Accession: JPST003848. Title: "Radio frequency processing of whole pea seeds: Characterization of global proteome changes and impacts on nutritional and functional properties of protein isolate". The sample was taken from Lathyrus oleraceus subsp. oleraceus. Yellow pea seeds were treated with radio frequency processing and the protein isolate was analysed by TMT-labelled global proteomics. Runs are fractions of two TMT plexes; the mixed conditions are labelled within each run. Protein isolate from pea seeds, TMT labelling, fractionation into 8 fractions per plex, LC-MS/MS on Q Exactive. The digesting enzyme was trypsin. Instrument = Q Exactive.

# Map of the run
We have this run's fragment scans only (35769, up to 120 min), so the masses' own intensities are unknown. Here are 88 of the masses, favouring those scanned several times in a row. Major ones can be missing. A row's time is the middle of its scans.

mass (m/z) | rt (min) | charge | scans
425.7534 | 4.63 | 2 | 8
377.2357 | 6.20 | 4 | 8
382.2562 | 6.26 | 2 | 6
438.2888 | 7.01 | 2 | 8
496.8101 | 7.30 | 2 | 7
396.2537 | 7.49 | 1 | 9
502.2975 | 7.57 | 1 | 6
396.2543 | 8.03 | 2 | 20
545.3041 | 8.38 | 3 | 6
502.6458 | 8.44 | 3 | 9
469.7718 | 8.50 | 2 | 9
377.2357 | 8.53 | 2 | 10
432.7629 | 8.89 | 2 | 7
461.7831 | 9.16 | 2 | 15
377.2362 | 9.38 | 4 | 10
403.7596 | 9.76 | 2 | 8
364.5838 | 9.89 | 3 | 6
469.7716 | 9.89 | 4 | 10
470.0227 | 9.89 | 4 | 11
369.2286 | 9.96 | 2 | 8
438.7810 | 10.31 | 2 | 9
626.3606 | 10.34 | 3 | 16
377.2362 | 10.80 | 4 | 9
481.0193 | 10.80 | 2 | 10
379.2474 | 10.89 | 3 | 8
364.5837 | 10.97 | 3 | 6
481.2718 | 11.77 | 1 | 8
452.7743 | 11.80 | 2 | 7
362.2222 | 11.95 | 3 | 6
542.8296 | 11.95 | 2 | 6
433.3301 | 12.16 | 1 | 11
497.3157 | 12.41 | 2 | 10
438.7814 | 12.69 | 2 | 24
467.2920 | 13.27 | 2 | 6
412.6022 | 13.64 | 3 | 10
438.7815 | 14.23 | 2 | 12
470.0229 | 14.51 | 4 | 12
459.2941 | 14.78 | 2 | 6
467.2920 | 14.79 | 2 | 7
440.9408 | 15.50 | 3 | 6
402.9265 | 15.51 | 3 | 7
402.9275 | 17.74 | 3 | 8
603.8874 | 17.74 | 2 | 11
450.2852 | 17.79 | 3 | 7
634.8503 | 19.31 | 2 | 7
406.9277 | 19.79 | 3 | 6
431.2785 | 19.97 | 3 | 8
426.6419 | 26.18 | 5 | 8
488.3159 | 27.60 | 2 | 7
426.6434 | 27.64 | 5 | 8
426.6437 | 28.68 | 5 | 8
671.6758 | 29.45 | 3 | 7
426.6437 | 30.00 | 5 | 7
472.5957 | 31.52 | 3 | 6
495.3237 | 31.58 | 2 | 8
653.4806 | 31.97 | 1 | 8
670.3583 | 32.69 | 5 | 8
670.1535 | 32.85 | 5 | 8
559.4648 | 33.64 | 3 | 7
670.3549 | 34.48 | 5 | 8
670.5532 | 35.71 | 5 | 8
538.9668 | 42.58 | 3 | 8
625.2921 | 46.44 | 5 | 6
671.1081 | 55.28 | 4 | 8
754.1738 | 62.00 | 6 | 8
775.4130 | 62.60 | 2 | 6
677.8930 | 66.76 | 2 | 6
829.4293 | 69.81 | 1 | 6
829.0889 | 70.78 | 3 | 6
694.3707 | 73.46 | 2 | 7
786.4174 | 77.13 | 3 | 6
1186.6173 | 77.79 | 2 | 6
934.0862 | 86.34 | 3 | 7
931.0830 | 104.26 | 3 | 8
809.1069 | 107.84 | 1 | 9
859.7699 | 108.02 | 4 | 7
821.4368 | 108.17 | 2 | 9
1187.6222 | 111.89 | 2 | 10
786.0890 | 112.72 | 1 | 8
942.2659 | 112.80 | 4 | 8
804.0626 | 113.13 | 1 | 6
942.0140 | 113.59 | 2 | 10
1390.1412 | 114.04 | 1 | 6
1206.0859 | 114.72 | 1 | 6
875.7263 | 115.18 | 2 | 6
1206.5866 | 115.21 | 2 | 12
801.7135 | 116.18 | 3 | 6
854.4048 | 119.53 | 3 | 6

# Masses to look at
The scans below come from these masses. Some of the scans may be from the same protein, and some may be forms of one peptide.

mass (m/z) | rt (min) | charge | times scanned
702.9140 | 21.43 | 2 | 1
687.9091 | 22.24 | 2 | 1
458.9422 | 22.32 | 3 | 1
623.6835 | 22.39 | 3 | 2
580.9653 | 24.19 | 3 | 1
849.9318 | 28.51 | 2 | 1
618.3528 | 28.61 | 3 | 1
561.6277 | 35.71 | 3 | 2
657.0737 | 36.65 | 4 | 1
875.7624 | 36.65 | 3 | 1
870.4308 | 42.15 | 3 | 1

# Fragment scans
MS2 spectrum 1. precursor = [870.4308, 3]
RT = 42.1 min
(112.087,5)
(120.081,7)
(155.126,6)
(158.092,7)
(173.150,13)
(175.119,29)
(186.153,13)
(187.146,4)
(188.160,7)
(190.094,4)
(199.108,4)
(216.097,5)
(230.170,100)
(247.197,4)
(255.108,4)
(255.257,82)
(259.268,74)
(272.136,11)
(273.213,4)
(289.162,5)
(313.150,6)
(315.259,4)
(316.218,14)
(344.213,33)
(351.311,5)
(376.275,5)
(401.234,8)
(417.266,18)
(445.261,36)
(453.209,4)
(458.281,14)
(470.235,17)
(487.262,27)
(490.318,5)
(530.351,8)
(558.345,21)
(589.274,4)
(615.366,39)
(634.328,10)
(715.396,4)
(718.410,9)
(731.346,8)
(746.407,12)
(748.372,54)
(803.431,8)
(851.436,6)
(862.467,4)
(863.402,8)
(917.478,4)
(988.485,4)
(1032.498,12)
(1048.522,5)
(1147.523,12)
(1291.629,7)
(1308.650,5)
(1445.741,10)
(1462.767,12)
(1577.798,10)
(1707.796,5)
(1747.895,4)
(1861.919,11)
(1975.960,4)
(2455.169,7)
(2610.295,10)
Possible identities:
- [TMT6plex]-NTLGMGNDDQNK[TMT6plex]DNFPTNR | almost certain, 99%
Protein: a variant or close relative of Uncharacterized protein (KIW84_077064, A0A9D4W108)
Peak identities: tag ion = 230.170; y6 = 748.372; b4 = 615.366; b2 = 445.261; b1 = 344.213; y1 = 175.119; y4 = 487.262; b3 = 558.345; a2 = 417.266; y4-NH3 = 470.235; a1 = 316.218; b8 = 1032.498; y10 = 1462.767; b9 = 1147.523; b5 = 746.407; y2-NH3 = 272.136; b13 = 1861.919; y5 = 634.328; y11 = 1577.798; y10-NH3 = 1445.741; a5 = 718.410; y7 = 863.402; a3 = 530.351; b6 = 803.431; y6-NH3 = 731.346; imm F = 120.081; y1-NH3 = 158.092; int PTN = 313.150; y2 = 289.162; imm R-NH3 = 112.087; int TN = 216.097; int DQNK[TMT6plex] = 715.396; b7 = 917.478; int PT = 199.108; b14 2+ = 988.485; b14 = 1975.960

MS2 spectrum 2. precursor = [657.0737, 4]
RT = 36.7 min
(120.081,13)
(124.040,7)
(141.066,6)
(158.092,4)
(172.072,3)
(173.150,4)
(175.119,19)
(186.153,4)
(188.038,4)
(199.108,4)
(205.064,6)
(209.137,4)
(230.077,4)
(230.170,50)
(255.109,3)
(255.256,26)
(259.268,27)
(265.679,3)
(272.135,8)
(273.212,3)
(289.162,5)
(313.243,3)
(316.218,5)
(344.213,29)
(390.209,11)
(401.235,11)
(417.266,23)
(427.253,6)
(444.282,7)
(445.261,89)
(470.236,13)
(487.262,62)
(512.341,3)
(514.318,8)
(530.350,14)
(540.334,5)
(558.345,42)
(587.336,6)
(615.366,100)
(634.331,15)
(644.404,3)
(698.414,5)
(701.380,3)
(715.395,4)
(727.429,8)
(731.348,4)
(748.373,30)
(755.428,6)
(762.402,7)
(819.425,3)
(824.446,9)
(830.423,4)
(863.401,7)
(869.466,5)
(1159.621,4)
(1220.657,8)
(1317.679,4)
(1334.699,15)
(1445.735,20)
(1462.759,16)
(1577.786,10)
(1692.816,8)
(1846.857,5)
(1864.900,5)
Relative to scan 1, this peptide measures about 16.00 Da heavier. Shared peaks include that scan's y1, y2, y4, y5, y6, y7, y10 and y11. Moved by the same mass: scan 1's b5 to 762.402, b6 to 819.425.
Possible identities:
- [TMT6plex]-NTLGM[Oxidation]GNDDQNK[TMT6plex]DNFPTNR | almost certain, 99%
Protein: a variant or close relative of Uncharacterized protein (KIW84_077064, A0A9D4W108)
Peak identities: b4 = 615.366; b2 = 445.261; y4 = 487.262; tag ion = 230.170; b3 = 558.345; y6 = 748.373; b1 = 344.213; a2 = 417.266; y10-NH3 = 1445.735; y1 = 175.119; y10 = 1462.759; y5 = 634.331; y9 = 1334.699; a3 = 530.350; imm F = 120.081; y4-NH3 = 470.236; y3 = 390.209; y11 = 1577.786; y2-NH3 = 272.135; y8 = 1220.657; y12 = 1692.816; y7 = 863.401; b5 = 762.402; b2-H2O = 427.253; int GM[Oxidation] = 205.064; b6-CH4SO = 755.428; int NK[TMT6plex]D = 587.336; y2 = 289.162; y14-NH3 = 1846.857; a1 = 316.218; b7-CH4SO = 869.466; b3-H2O = 540.334; y1-NH3 = 158.092; y6-NH3 = 731.348; int ND = 230.077; int PT = 199.108; y9-NH3 = 1317.679; int DQNK[TMT6plex] = 715.395; int NK[TMT6plex]DN = 701.380; int GN = 172.072; b6 = 819.425

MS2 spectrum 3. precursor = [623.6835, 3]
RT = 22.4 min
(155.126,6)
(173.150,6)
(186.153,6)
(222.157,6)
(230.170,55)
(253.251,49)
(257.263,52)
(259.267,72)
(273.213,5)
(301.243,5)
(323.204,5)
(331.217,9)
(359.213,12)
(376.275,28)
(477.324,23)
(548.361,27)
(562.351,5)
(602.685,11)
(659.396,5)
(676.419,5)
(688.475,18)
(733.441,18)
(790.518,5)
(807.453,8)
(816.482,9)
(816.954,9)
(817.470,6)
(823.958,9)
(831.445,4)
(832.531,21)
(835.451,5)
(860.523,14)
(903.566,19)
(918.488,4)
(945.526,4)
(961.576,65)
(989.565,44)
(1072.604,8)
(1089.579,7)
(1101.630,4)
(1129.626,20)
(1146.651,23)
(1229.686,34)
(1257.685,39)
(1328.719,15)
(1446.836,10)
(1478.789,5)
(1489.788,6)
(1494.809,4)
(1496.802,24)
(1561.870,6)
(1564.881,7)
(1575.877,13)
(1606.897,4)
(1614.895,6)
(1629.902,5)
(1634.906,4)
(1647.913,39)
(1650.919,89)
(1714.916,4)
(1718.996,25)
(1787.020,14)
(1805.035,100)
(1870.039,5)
Possible identities:
- [TMT6plex]-EK[TMT6plex]GSEM[Oxidation]GQATK[TMT6plex] | almost certain, 99%
Protein: Uncharacterized protein (KIW84_077064, A0A9D4W108)
Peak identities: a5 = 961.576; tag ion = 230.170; b5 = 989.565; b8-CH4SO = 1257.685; y1 = 376.275; y3 = 548.361; y2 = 477.324; a4 = 832.531; b7-CH4SO = 1129.626; a2 = 688.475; y5 = 733.441; b9-CH4SO = 1328.719; b4 = 860.523; b1 = 359.213; y10-CH4SO = 1446.836; a1 = 331.217; y6-CH4SO = 816.482; b6-CH4SO = 1072.604; y9-CH4SO = 1089.579; y4 = 676.419; y4-NH3 = 659.396; y7-CH4SO = 945.526

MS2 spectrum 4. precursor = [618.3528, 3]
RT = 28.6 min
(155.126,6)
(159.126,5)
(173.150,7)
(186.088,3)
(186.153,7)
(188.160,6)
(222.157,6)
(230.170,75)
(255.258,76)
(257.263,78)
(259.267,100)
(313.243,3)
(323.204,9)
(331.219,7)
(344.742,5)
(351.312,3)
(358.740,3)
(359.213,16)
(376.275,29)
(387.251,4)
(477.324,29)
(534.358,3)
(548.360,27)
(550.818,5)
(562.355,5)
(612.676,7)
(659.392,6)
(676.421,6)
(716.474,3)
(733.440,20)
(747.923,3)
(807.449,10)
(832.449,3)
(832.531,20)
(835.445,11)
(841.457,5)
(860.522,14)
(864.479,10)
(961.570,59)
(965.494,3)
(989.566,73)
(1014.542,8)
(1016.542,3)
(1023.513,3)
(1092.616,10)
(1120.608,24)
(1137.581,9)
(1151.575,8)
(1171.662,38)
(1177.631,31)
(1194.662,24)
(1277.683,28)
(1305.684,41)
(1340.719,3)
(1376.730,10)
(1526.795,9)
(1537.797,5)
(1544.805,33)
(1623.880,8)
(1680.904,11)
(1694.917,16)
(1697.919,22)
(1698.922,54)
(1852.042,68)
Against scan 3, the neutral mass is about 15.99 Da lighter. Recurring here: scan 3's b1, b4, b5, y1, y2, y3, y4 and y5.
Possible identities:
- [TMT6plex]-EK[TMT6plex]GSEMGQATK[TMT6plex] | almost certain, 99%
Protein: Uncharacterized protein (KIW84_077064, A0A9D4W108)
Peak identities: tag ion = 230.170; b5 = 989.566; a5 = 961.570; b8 = 1305.684; b7 = 1177.631; y2 = 477.324; y1 = 376.275; y3 = 548.360; b6 = 1120.608; a4 = 832.531; y5 = 733.440; b1 = 359.213; b4 = 860.522; a6 = 1092.616; y6 = 864.479; b9 = 1376.730; y9 = 1137.581; a1 = 331.219; p-NH3 3+ = 612.676; y4-NH3 = 659.392; y4 = 676.421; b3 2+ = 387.251; b2 2+ = 358.740; y10 2+ = 747.923; b2 = 716.474

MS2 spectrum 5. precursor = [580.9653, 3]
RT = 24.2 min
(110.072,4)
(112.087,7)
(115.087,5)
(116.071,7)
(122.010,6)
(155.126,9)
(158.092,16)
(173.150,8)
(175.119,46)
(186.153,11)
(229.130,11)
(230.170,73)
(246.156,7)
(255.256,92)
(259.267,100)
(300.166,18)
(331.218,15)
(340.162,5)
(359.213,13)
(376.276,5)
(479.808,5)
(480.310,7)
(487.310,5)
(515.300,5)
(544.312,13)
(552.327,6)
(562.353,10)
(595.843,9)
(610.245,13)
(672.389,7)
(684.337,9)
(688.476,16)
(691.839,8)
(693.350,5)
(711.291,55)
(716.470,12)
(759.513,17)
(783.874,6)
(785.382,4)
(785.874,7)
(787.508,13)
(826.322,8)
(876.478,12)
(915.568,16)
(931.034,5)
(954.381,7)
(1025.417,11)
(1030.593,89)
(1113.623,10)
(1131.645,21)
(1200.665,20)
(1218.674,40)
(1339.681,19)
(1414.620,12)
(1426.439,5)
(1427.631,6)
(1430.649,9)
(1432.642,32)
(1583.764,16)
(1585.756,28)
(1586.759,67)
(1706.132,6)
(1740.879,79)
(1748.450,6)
Possible identities:
- [+229.1629]-EK[+229.1629]AQDTSC[+45.9877]QAR | highly likely, 90%
Protein: Uncharacterized protein (KIW84_077064, A0A9D4W108)
Peak identities: b5 = 1030.593; p = 1740.879; tag ion = 230.170; y6 = 711.291; y1 = 175.119; b7 = 1218.674; b6 = 1131.645; b7-H2O = 1200.665; a3 = 759.513; y1-NH3 = 158.092; a2 = 688.476; b4 = 915.568; a1 = 331.218; b1 = 359.213; y5 = 610.245; b3 = 787.508; b2 = 716.470; y2-NH3 = 229.130; y9 = 1025.417; b6-H2O = 1113.623; b8 2+ = 684.337; y7 = 826.322; y10 2+ = 691.839; int K[+229.1629]AQD = 672.389; y2 = 246.156; y8 = 954.381; imm R-NH3 = 112.087

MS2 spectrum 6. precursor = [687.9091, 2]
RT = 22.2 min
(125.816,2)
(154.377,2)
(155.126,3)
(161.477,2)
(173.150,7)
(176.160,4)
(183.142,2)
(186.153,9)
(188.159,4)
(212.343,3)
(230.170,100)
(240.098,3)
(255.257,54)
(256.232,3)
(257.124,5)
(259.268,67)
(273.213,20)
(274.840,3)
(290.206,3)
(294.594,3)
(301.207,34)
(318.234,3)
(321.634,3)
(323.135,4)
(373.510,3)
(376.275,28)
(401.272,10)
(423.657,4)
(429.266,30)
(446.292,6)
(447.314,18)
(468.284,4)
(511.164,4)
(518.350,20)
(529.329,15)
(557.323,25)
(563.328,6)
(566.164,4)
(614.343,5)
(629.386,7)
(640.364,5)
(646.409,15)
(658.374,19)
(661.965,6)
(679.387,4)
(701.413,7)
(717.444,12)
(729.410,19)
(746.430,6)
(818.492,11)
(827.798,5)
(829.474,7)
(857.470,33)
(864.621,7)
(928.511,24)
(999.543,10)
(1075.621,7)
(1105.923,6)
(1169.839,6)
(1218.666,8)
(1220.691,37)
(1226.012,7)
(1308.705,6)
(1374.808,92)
Possible identities:
- [TMT6plex]-AQQTAQAAK[TMT6plex] | almost certain, 99%
Protein: Uncharacterized protein (KIW84_077064, A0A9D4W108)
Peak identities: tag ion = 230.170; p = 1374.808; b1 = 301.207; b6 = 857.470; b2 = 429.266; y1 = 376.275; b3 = 557.323; b7 = 928.511; a1 = 273.213; y3 = 518.350; b5 = 729.410; b4 = 658.374; y2 = 447.314; a3 = 529.329; y4 = 646.409; y5 = 717.444; y6 = 818.492; b8 = 999.543; a2 = 401.272; a6 = 829.474; y4-NH3 = 629.386; a5 = 701.413; b4-H2O = 640.364; int QQ = 257.124

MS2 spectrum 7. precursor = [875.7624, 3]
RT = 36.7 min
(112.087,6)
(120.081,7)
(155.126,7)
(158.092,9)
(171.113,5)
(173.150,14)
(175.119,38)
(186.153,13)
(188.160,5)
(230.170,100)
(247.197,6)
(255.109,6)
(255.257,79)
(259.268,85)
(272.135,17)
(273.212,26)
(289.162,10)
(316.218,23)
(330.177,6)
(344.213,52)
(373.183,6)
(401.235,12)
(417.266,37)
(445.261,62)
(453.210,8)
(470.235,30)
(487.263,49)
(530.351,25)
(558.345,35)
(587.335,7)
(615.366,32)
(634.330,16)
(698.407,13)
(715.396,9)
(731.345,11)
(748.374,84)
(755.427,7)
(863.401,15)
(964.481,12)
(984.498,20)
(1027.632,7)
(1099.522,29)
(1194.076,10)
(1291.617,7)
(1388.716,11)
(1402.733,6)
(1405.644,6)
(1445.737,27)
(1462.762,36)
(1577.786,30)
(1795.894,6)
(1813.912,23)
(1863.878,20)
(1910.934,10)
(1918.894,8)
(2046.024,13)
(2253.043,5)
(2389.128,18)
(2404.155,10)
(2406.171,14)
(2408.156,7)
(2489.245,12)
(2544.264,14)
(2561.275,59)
Same neutral mass as scan 2, in a different charge state and at about the same time. Shared peaks include scan 2's y1, y2, y4, y5, y6, y7, y10 and y11.
Possible identities:
- [TMT6plex]-NTLGM[Oxidation]GNDDQNK[TMT6plex]DNFPTNR | almost certain, 99%
Protein: a variant or close relative of Uncharacterized protein (KIW84_077064, A0A9D4W108)
Peak identities: tag ion = 230.170; y6 = 748.374; b2 = 445.261; b1 = 344.213; y4 = 487.263; y1 = 175.119; a2 = 417.266; y10 = 1462.762; b3 = 558.345; b4 = 615.366; y11 = 1577.786; y4-NH3 = 470.235; b9-CH4SO = 1099.522; y10-NH3 = 1445.737; a3 = 530.351; b13-CH4SO = 1813.912; a1 = 316.218; y14 = 1863.878; b8-CH4SO = 984.498; y2-NH3 = 272.135; y5 = 634.330; y7 = 863.401; b5-CH4SO = 698.407; y6-NH3 = 731.345; y2 = 289.162; y1-NH3 = 158.092; int DQNK[TMT6plex] = 715.396; imm F = 120.081; b6-CH4SO = 755.427; int NK[TMT6plex]D = 587.335; imm R-NH3 = 112.087; y3-NH3 = 373.183; int LG = 171.113

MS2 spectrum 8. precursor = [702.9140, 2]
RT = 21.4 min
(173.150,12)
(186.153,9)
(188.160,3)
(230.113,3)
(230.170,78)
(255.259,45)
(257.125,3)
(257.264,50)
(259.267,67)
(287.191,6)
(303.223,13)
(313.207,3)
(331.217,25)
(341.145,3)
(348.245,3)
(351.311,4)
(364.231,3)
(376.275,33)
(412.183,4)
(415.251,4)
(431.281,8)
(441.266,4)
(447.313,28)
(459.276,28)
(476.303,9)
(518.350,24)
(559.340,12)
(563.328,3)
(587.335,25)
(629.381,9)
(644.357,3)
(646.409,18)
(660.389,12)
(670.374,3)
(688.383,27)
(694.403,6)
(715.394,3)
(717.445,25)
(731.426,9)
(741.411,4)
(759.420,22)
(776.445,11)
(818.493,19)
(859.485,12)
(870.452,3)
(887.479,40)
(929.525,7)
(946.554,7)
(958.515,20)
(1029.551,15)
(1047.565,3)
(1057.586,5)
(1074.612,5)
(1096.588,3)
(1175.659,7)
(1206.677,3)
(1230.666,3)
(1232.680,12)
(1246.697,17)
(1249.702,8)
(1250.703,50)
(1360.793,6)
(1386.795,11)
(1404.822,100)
Possible identities:
- [TMT6plex]-TQQTAQAAK[TMT6plex] | almost certain, 99%
Protein: Uncharacterized protein (KIW84_077064, A0A9D4W108)
Peak identities: p = 1404.822; tag ion = 230.170; b6 = 887.479; y1 = 376.275; b2 = 459.276; y2 = 447.313; b4 = 688.383; b1 = 331.217; y5 = 717.445; b3 = 587.335; y3 = 518.350; b5 = 759.420; b7 = 958.515; y6 = 818.493; y4 = 646.409; b8 = 1029.551; a1 = 303.223; a4 = 660.389; a3 = 559.340; a6 = 859.485; y4-NH3 = 629.381; a5 = 731.426; a2 = 431.281; y7 = 946.554; y7-NH3 = 929.525; p-NH3 2+ = 694.403; y8 = 1074.612; y8-NH3 = 1057.586; b2-H2O = 441.266; b5-H2O = 741.411; b6-NH3 = 870.452; int QQ = 257.125; int QT = 230.113; b4-H2O = 670.374

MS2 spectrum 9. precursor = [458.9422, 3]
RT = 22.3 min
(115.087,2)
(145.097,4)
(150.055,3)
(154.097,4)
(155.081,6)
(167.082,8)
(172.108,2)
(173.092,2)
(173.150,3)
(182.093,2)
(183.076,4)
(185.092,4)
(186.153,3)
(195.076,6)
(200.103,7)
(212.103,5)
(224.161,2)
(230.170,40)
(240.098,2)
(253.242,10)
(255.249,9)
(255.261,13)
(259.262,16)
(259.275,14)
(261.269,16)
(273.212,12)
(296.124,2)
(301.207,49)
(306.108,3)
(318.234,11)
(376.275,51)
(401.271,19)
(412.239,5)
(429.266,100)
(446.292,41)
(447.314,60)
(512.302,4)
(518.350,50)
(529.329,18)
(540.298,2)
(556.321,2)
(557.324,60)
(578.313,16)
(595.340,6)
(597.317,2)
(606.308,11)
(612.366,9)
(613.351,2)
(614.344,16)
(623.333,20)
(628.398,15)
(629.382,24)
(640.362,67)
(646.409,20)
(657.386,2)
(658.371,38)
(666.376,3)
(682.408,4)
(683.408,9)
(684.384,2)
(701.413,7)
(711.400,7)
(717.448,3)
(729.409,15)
The same neutral mass as scan 6, in a different charge state and at about the same time. The peaks in common include that scan's b3, b4, b5, y1, y2, y3, y4 and y5.
Possible identities:
- [TMT6plex]-AQQTAQAAK[TMT6plex] | almost certain, 99%
Protein: Uncharacterized protein (KIW84_077064, A0A9D4W108)
Peak identities: b2 = 429.266; b4-H2O = 640.362; b3 = 557.324; y2 = 447.314; y1 = 376.275; y3 = 518.350; b1 = 301.207; tag ion = 230.170; b4 = 658.371; y4-NH3 = 629.382; y4 = 646.409; a2 = 401.271; a3 = 529.329; y4-H2O = 628.398; b5 = 729.409; a1 = 273.212; b5-H2O = 711.400; int AQ = 200.103; a5 = 701.413; int TA-H2O = 155.081; b2-NH3 = 412.239; int TA-CO = 145.097; y5 = 717.448; int TA = 173.092; int AQ-CO = 172.108; b3-NH3 = 540.298; y2 2+ = 224.161

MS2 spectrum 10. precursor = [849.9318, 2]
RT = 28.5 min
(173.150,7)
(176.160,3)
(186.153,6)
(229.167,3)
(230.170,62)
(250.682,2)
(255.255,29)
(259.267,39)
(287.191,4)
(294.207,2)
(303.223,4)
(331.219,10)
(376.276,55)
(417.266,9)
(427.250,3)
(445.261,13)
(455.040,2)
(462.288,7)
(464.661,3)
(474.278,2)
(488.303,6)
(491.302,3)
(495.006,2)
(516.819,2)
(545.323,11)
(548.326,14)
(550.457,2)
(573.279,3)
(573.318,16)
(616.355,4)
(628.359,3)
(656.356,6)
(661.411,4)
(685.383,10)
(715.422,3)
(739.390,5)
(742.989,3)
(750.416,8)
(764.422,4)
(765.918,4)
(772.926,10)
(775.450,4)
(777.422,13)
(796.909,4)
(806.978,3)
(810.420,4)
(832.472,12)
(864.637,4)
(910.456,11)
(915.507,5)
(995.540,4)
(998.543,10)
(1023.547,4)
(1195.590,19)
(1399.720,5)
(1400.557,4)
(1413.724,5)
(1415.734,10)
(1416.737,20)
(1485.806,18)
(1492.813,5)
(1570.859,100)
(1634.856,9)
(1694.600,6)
Possible identities:
- [TMT6plex]-TNQM[Oxidation]M[Oxidation]GNIGDK[TMT6plex] | almost certain, 99%
Protein: Uncharacterized protein (KIW84_077064, A0A9D4W108)
Peak identities: tag ion = 230.170; y1 = 376.276; b3 = 573.318; y3 = 548.326; b2 = 445.261; y6 = 832.472; a3 = 545.323; b1 = 331.219; a2 = 417.266; b4-CH4SO = 656.356; y7-CH4SO = 915.507; y4 = 661.411; a1 = 303.223; y5 = 775.450; y2 = 491.302; b2-H2O = 427.250; y2-NH3 = 474.278

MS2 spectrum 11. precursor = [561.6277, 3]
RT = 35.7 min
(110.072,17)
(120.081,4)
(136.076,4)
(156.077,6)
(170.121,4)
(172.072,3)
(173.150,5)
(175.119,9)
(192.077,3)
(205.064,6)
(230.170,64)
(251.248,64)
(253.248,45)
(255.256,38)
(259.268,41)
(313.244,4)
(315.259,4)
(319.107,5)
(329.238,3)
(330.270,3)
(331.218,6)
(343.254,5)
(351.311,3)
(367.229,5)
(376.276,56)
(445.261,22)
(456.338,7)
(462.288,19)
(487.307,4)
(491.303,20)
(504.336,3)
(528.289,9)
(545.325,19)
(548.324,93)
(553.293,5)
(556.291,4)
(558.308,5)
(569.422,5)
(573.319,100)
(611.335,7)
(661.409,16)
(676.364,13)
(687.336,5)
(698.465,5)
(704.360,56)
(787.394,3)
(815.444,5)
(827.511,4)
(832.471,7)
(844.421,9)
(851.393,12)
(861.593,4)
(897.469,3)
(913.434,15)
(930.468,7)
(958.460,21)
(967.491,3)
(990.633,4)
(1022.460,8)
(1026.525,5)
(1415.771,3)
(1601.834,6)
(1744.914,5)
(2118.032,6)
Relative to scan 10, the neutral mass is about 15.99 Da lighter. The peaks in common include that scan's b1, b2, b3, y1, y2, y3, y4 and y6.
Possible identities:
- [TMT6plex]-TNQMM[Oxidation]GNIGDK[TMT6plex] | almost certain, 99%
Protein: Uncharacterized protein (KIW84_077064, A0A9D4W108)
Peak identities: b3 = 573.319; y3 = 548.324; tag ion = 230.170; y1 = 376.276; b4 = 704.360; b2 = 445.261; b7-CH4SO = 958.460; y2 = 491.303; a3 = 545.325; y4 = 661.409; a4 = 676.364; b5 = 851.393; b6-CH4SO = 844.421; b7 = 1022.460; y6 = 832.471; b1 = 331.218; int M[Oxidation]G = 205.064; b4-NH3 = 687.336; y6-NH3 = 815.444; int M[Oxidation]GN = 319.107; b3-NH3 = 556.291; int GN = 172.072; b5-CH4SO = 787.394

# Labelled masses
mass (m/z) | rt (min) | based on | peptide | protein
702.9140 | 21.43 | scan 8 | [TMT6plex]-TQQTAQAAK[TMT6plex] | Uncharacterized protein (A0A9D4W108)
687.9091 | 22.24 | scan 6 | [TMT6plex]-AQQTAQAAK[TMT6plex] | Uncharacterized protein (A0A9D4W108)
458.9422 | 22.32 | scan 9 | [TMT6plex]-AQQTAQAAK[TMT6plex] | Uncharacterized protein (A0A9D4W108)
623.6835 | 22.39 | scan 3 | [TMT6plex]-EK[TMT6plex]GSEM[Oxidation]GQATK[TMT6plex] | Uncharacterized protein (A0A9D4W108)
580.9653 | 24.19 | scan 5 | [+229.1629]-EK[+229.1629]AQDTSC[+45.9877]QAR | Uncharacterized protein (A0A9D4W108)
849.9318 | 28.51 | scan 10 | [TMT6plex]-TNQM[Oxidation]M[Oxidation]GNIGDK[TMT6plex] | Uncharacterized protein (A0A9D4W108)
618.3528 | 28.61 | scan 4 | [TMT6plex]-EK[TMT6plex]GSEMGQATK[TMT6plex] | Uncharacterized protein (A0A9D4W108)
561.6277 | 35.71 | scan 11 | [TMT6plex]-TNQMM[Oxidation]GNIGDK[TMT6plex] | Uncharacterized protein (A0A9D4W108)
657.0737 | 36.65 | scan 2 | [TMT6plex]-NTLGM[Oxidation]GNDDQNK[TMT6plex]DNFPTNR | a variant or close relative of Uncharacterized protein (A0A9D4W108)
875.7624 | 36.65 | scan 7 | [TMT6plex]-NTLGM[Oxidation]GNDDQNK[TMT6plex]DNFPTNR | a variant or close relative of Uncharacterized protein (A0A9D4W108)
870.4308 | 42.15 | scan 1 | [TMT6plex]-NTLGMGNDDQNK[TMT6plex]DNFPTNR | a variant or close relative of Uncharacterized protein (A0A9D4W108)

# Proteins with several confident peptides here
- Scans 1, 2, 3, 4, 5, 6, 7, 8, 9, 10 and 11: 6 peptides of Uncharacterized protein (KIW84_077064, A0A9D4W108) or of its close relatives.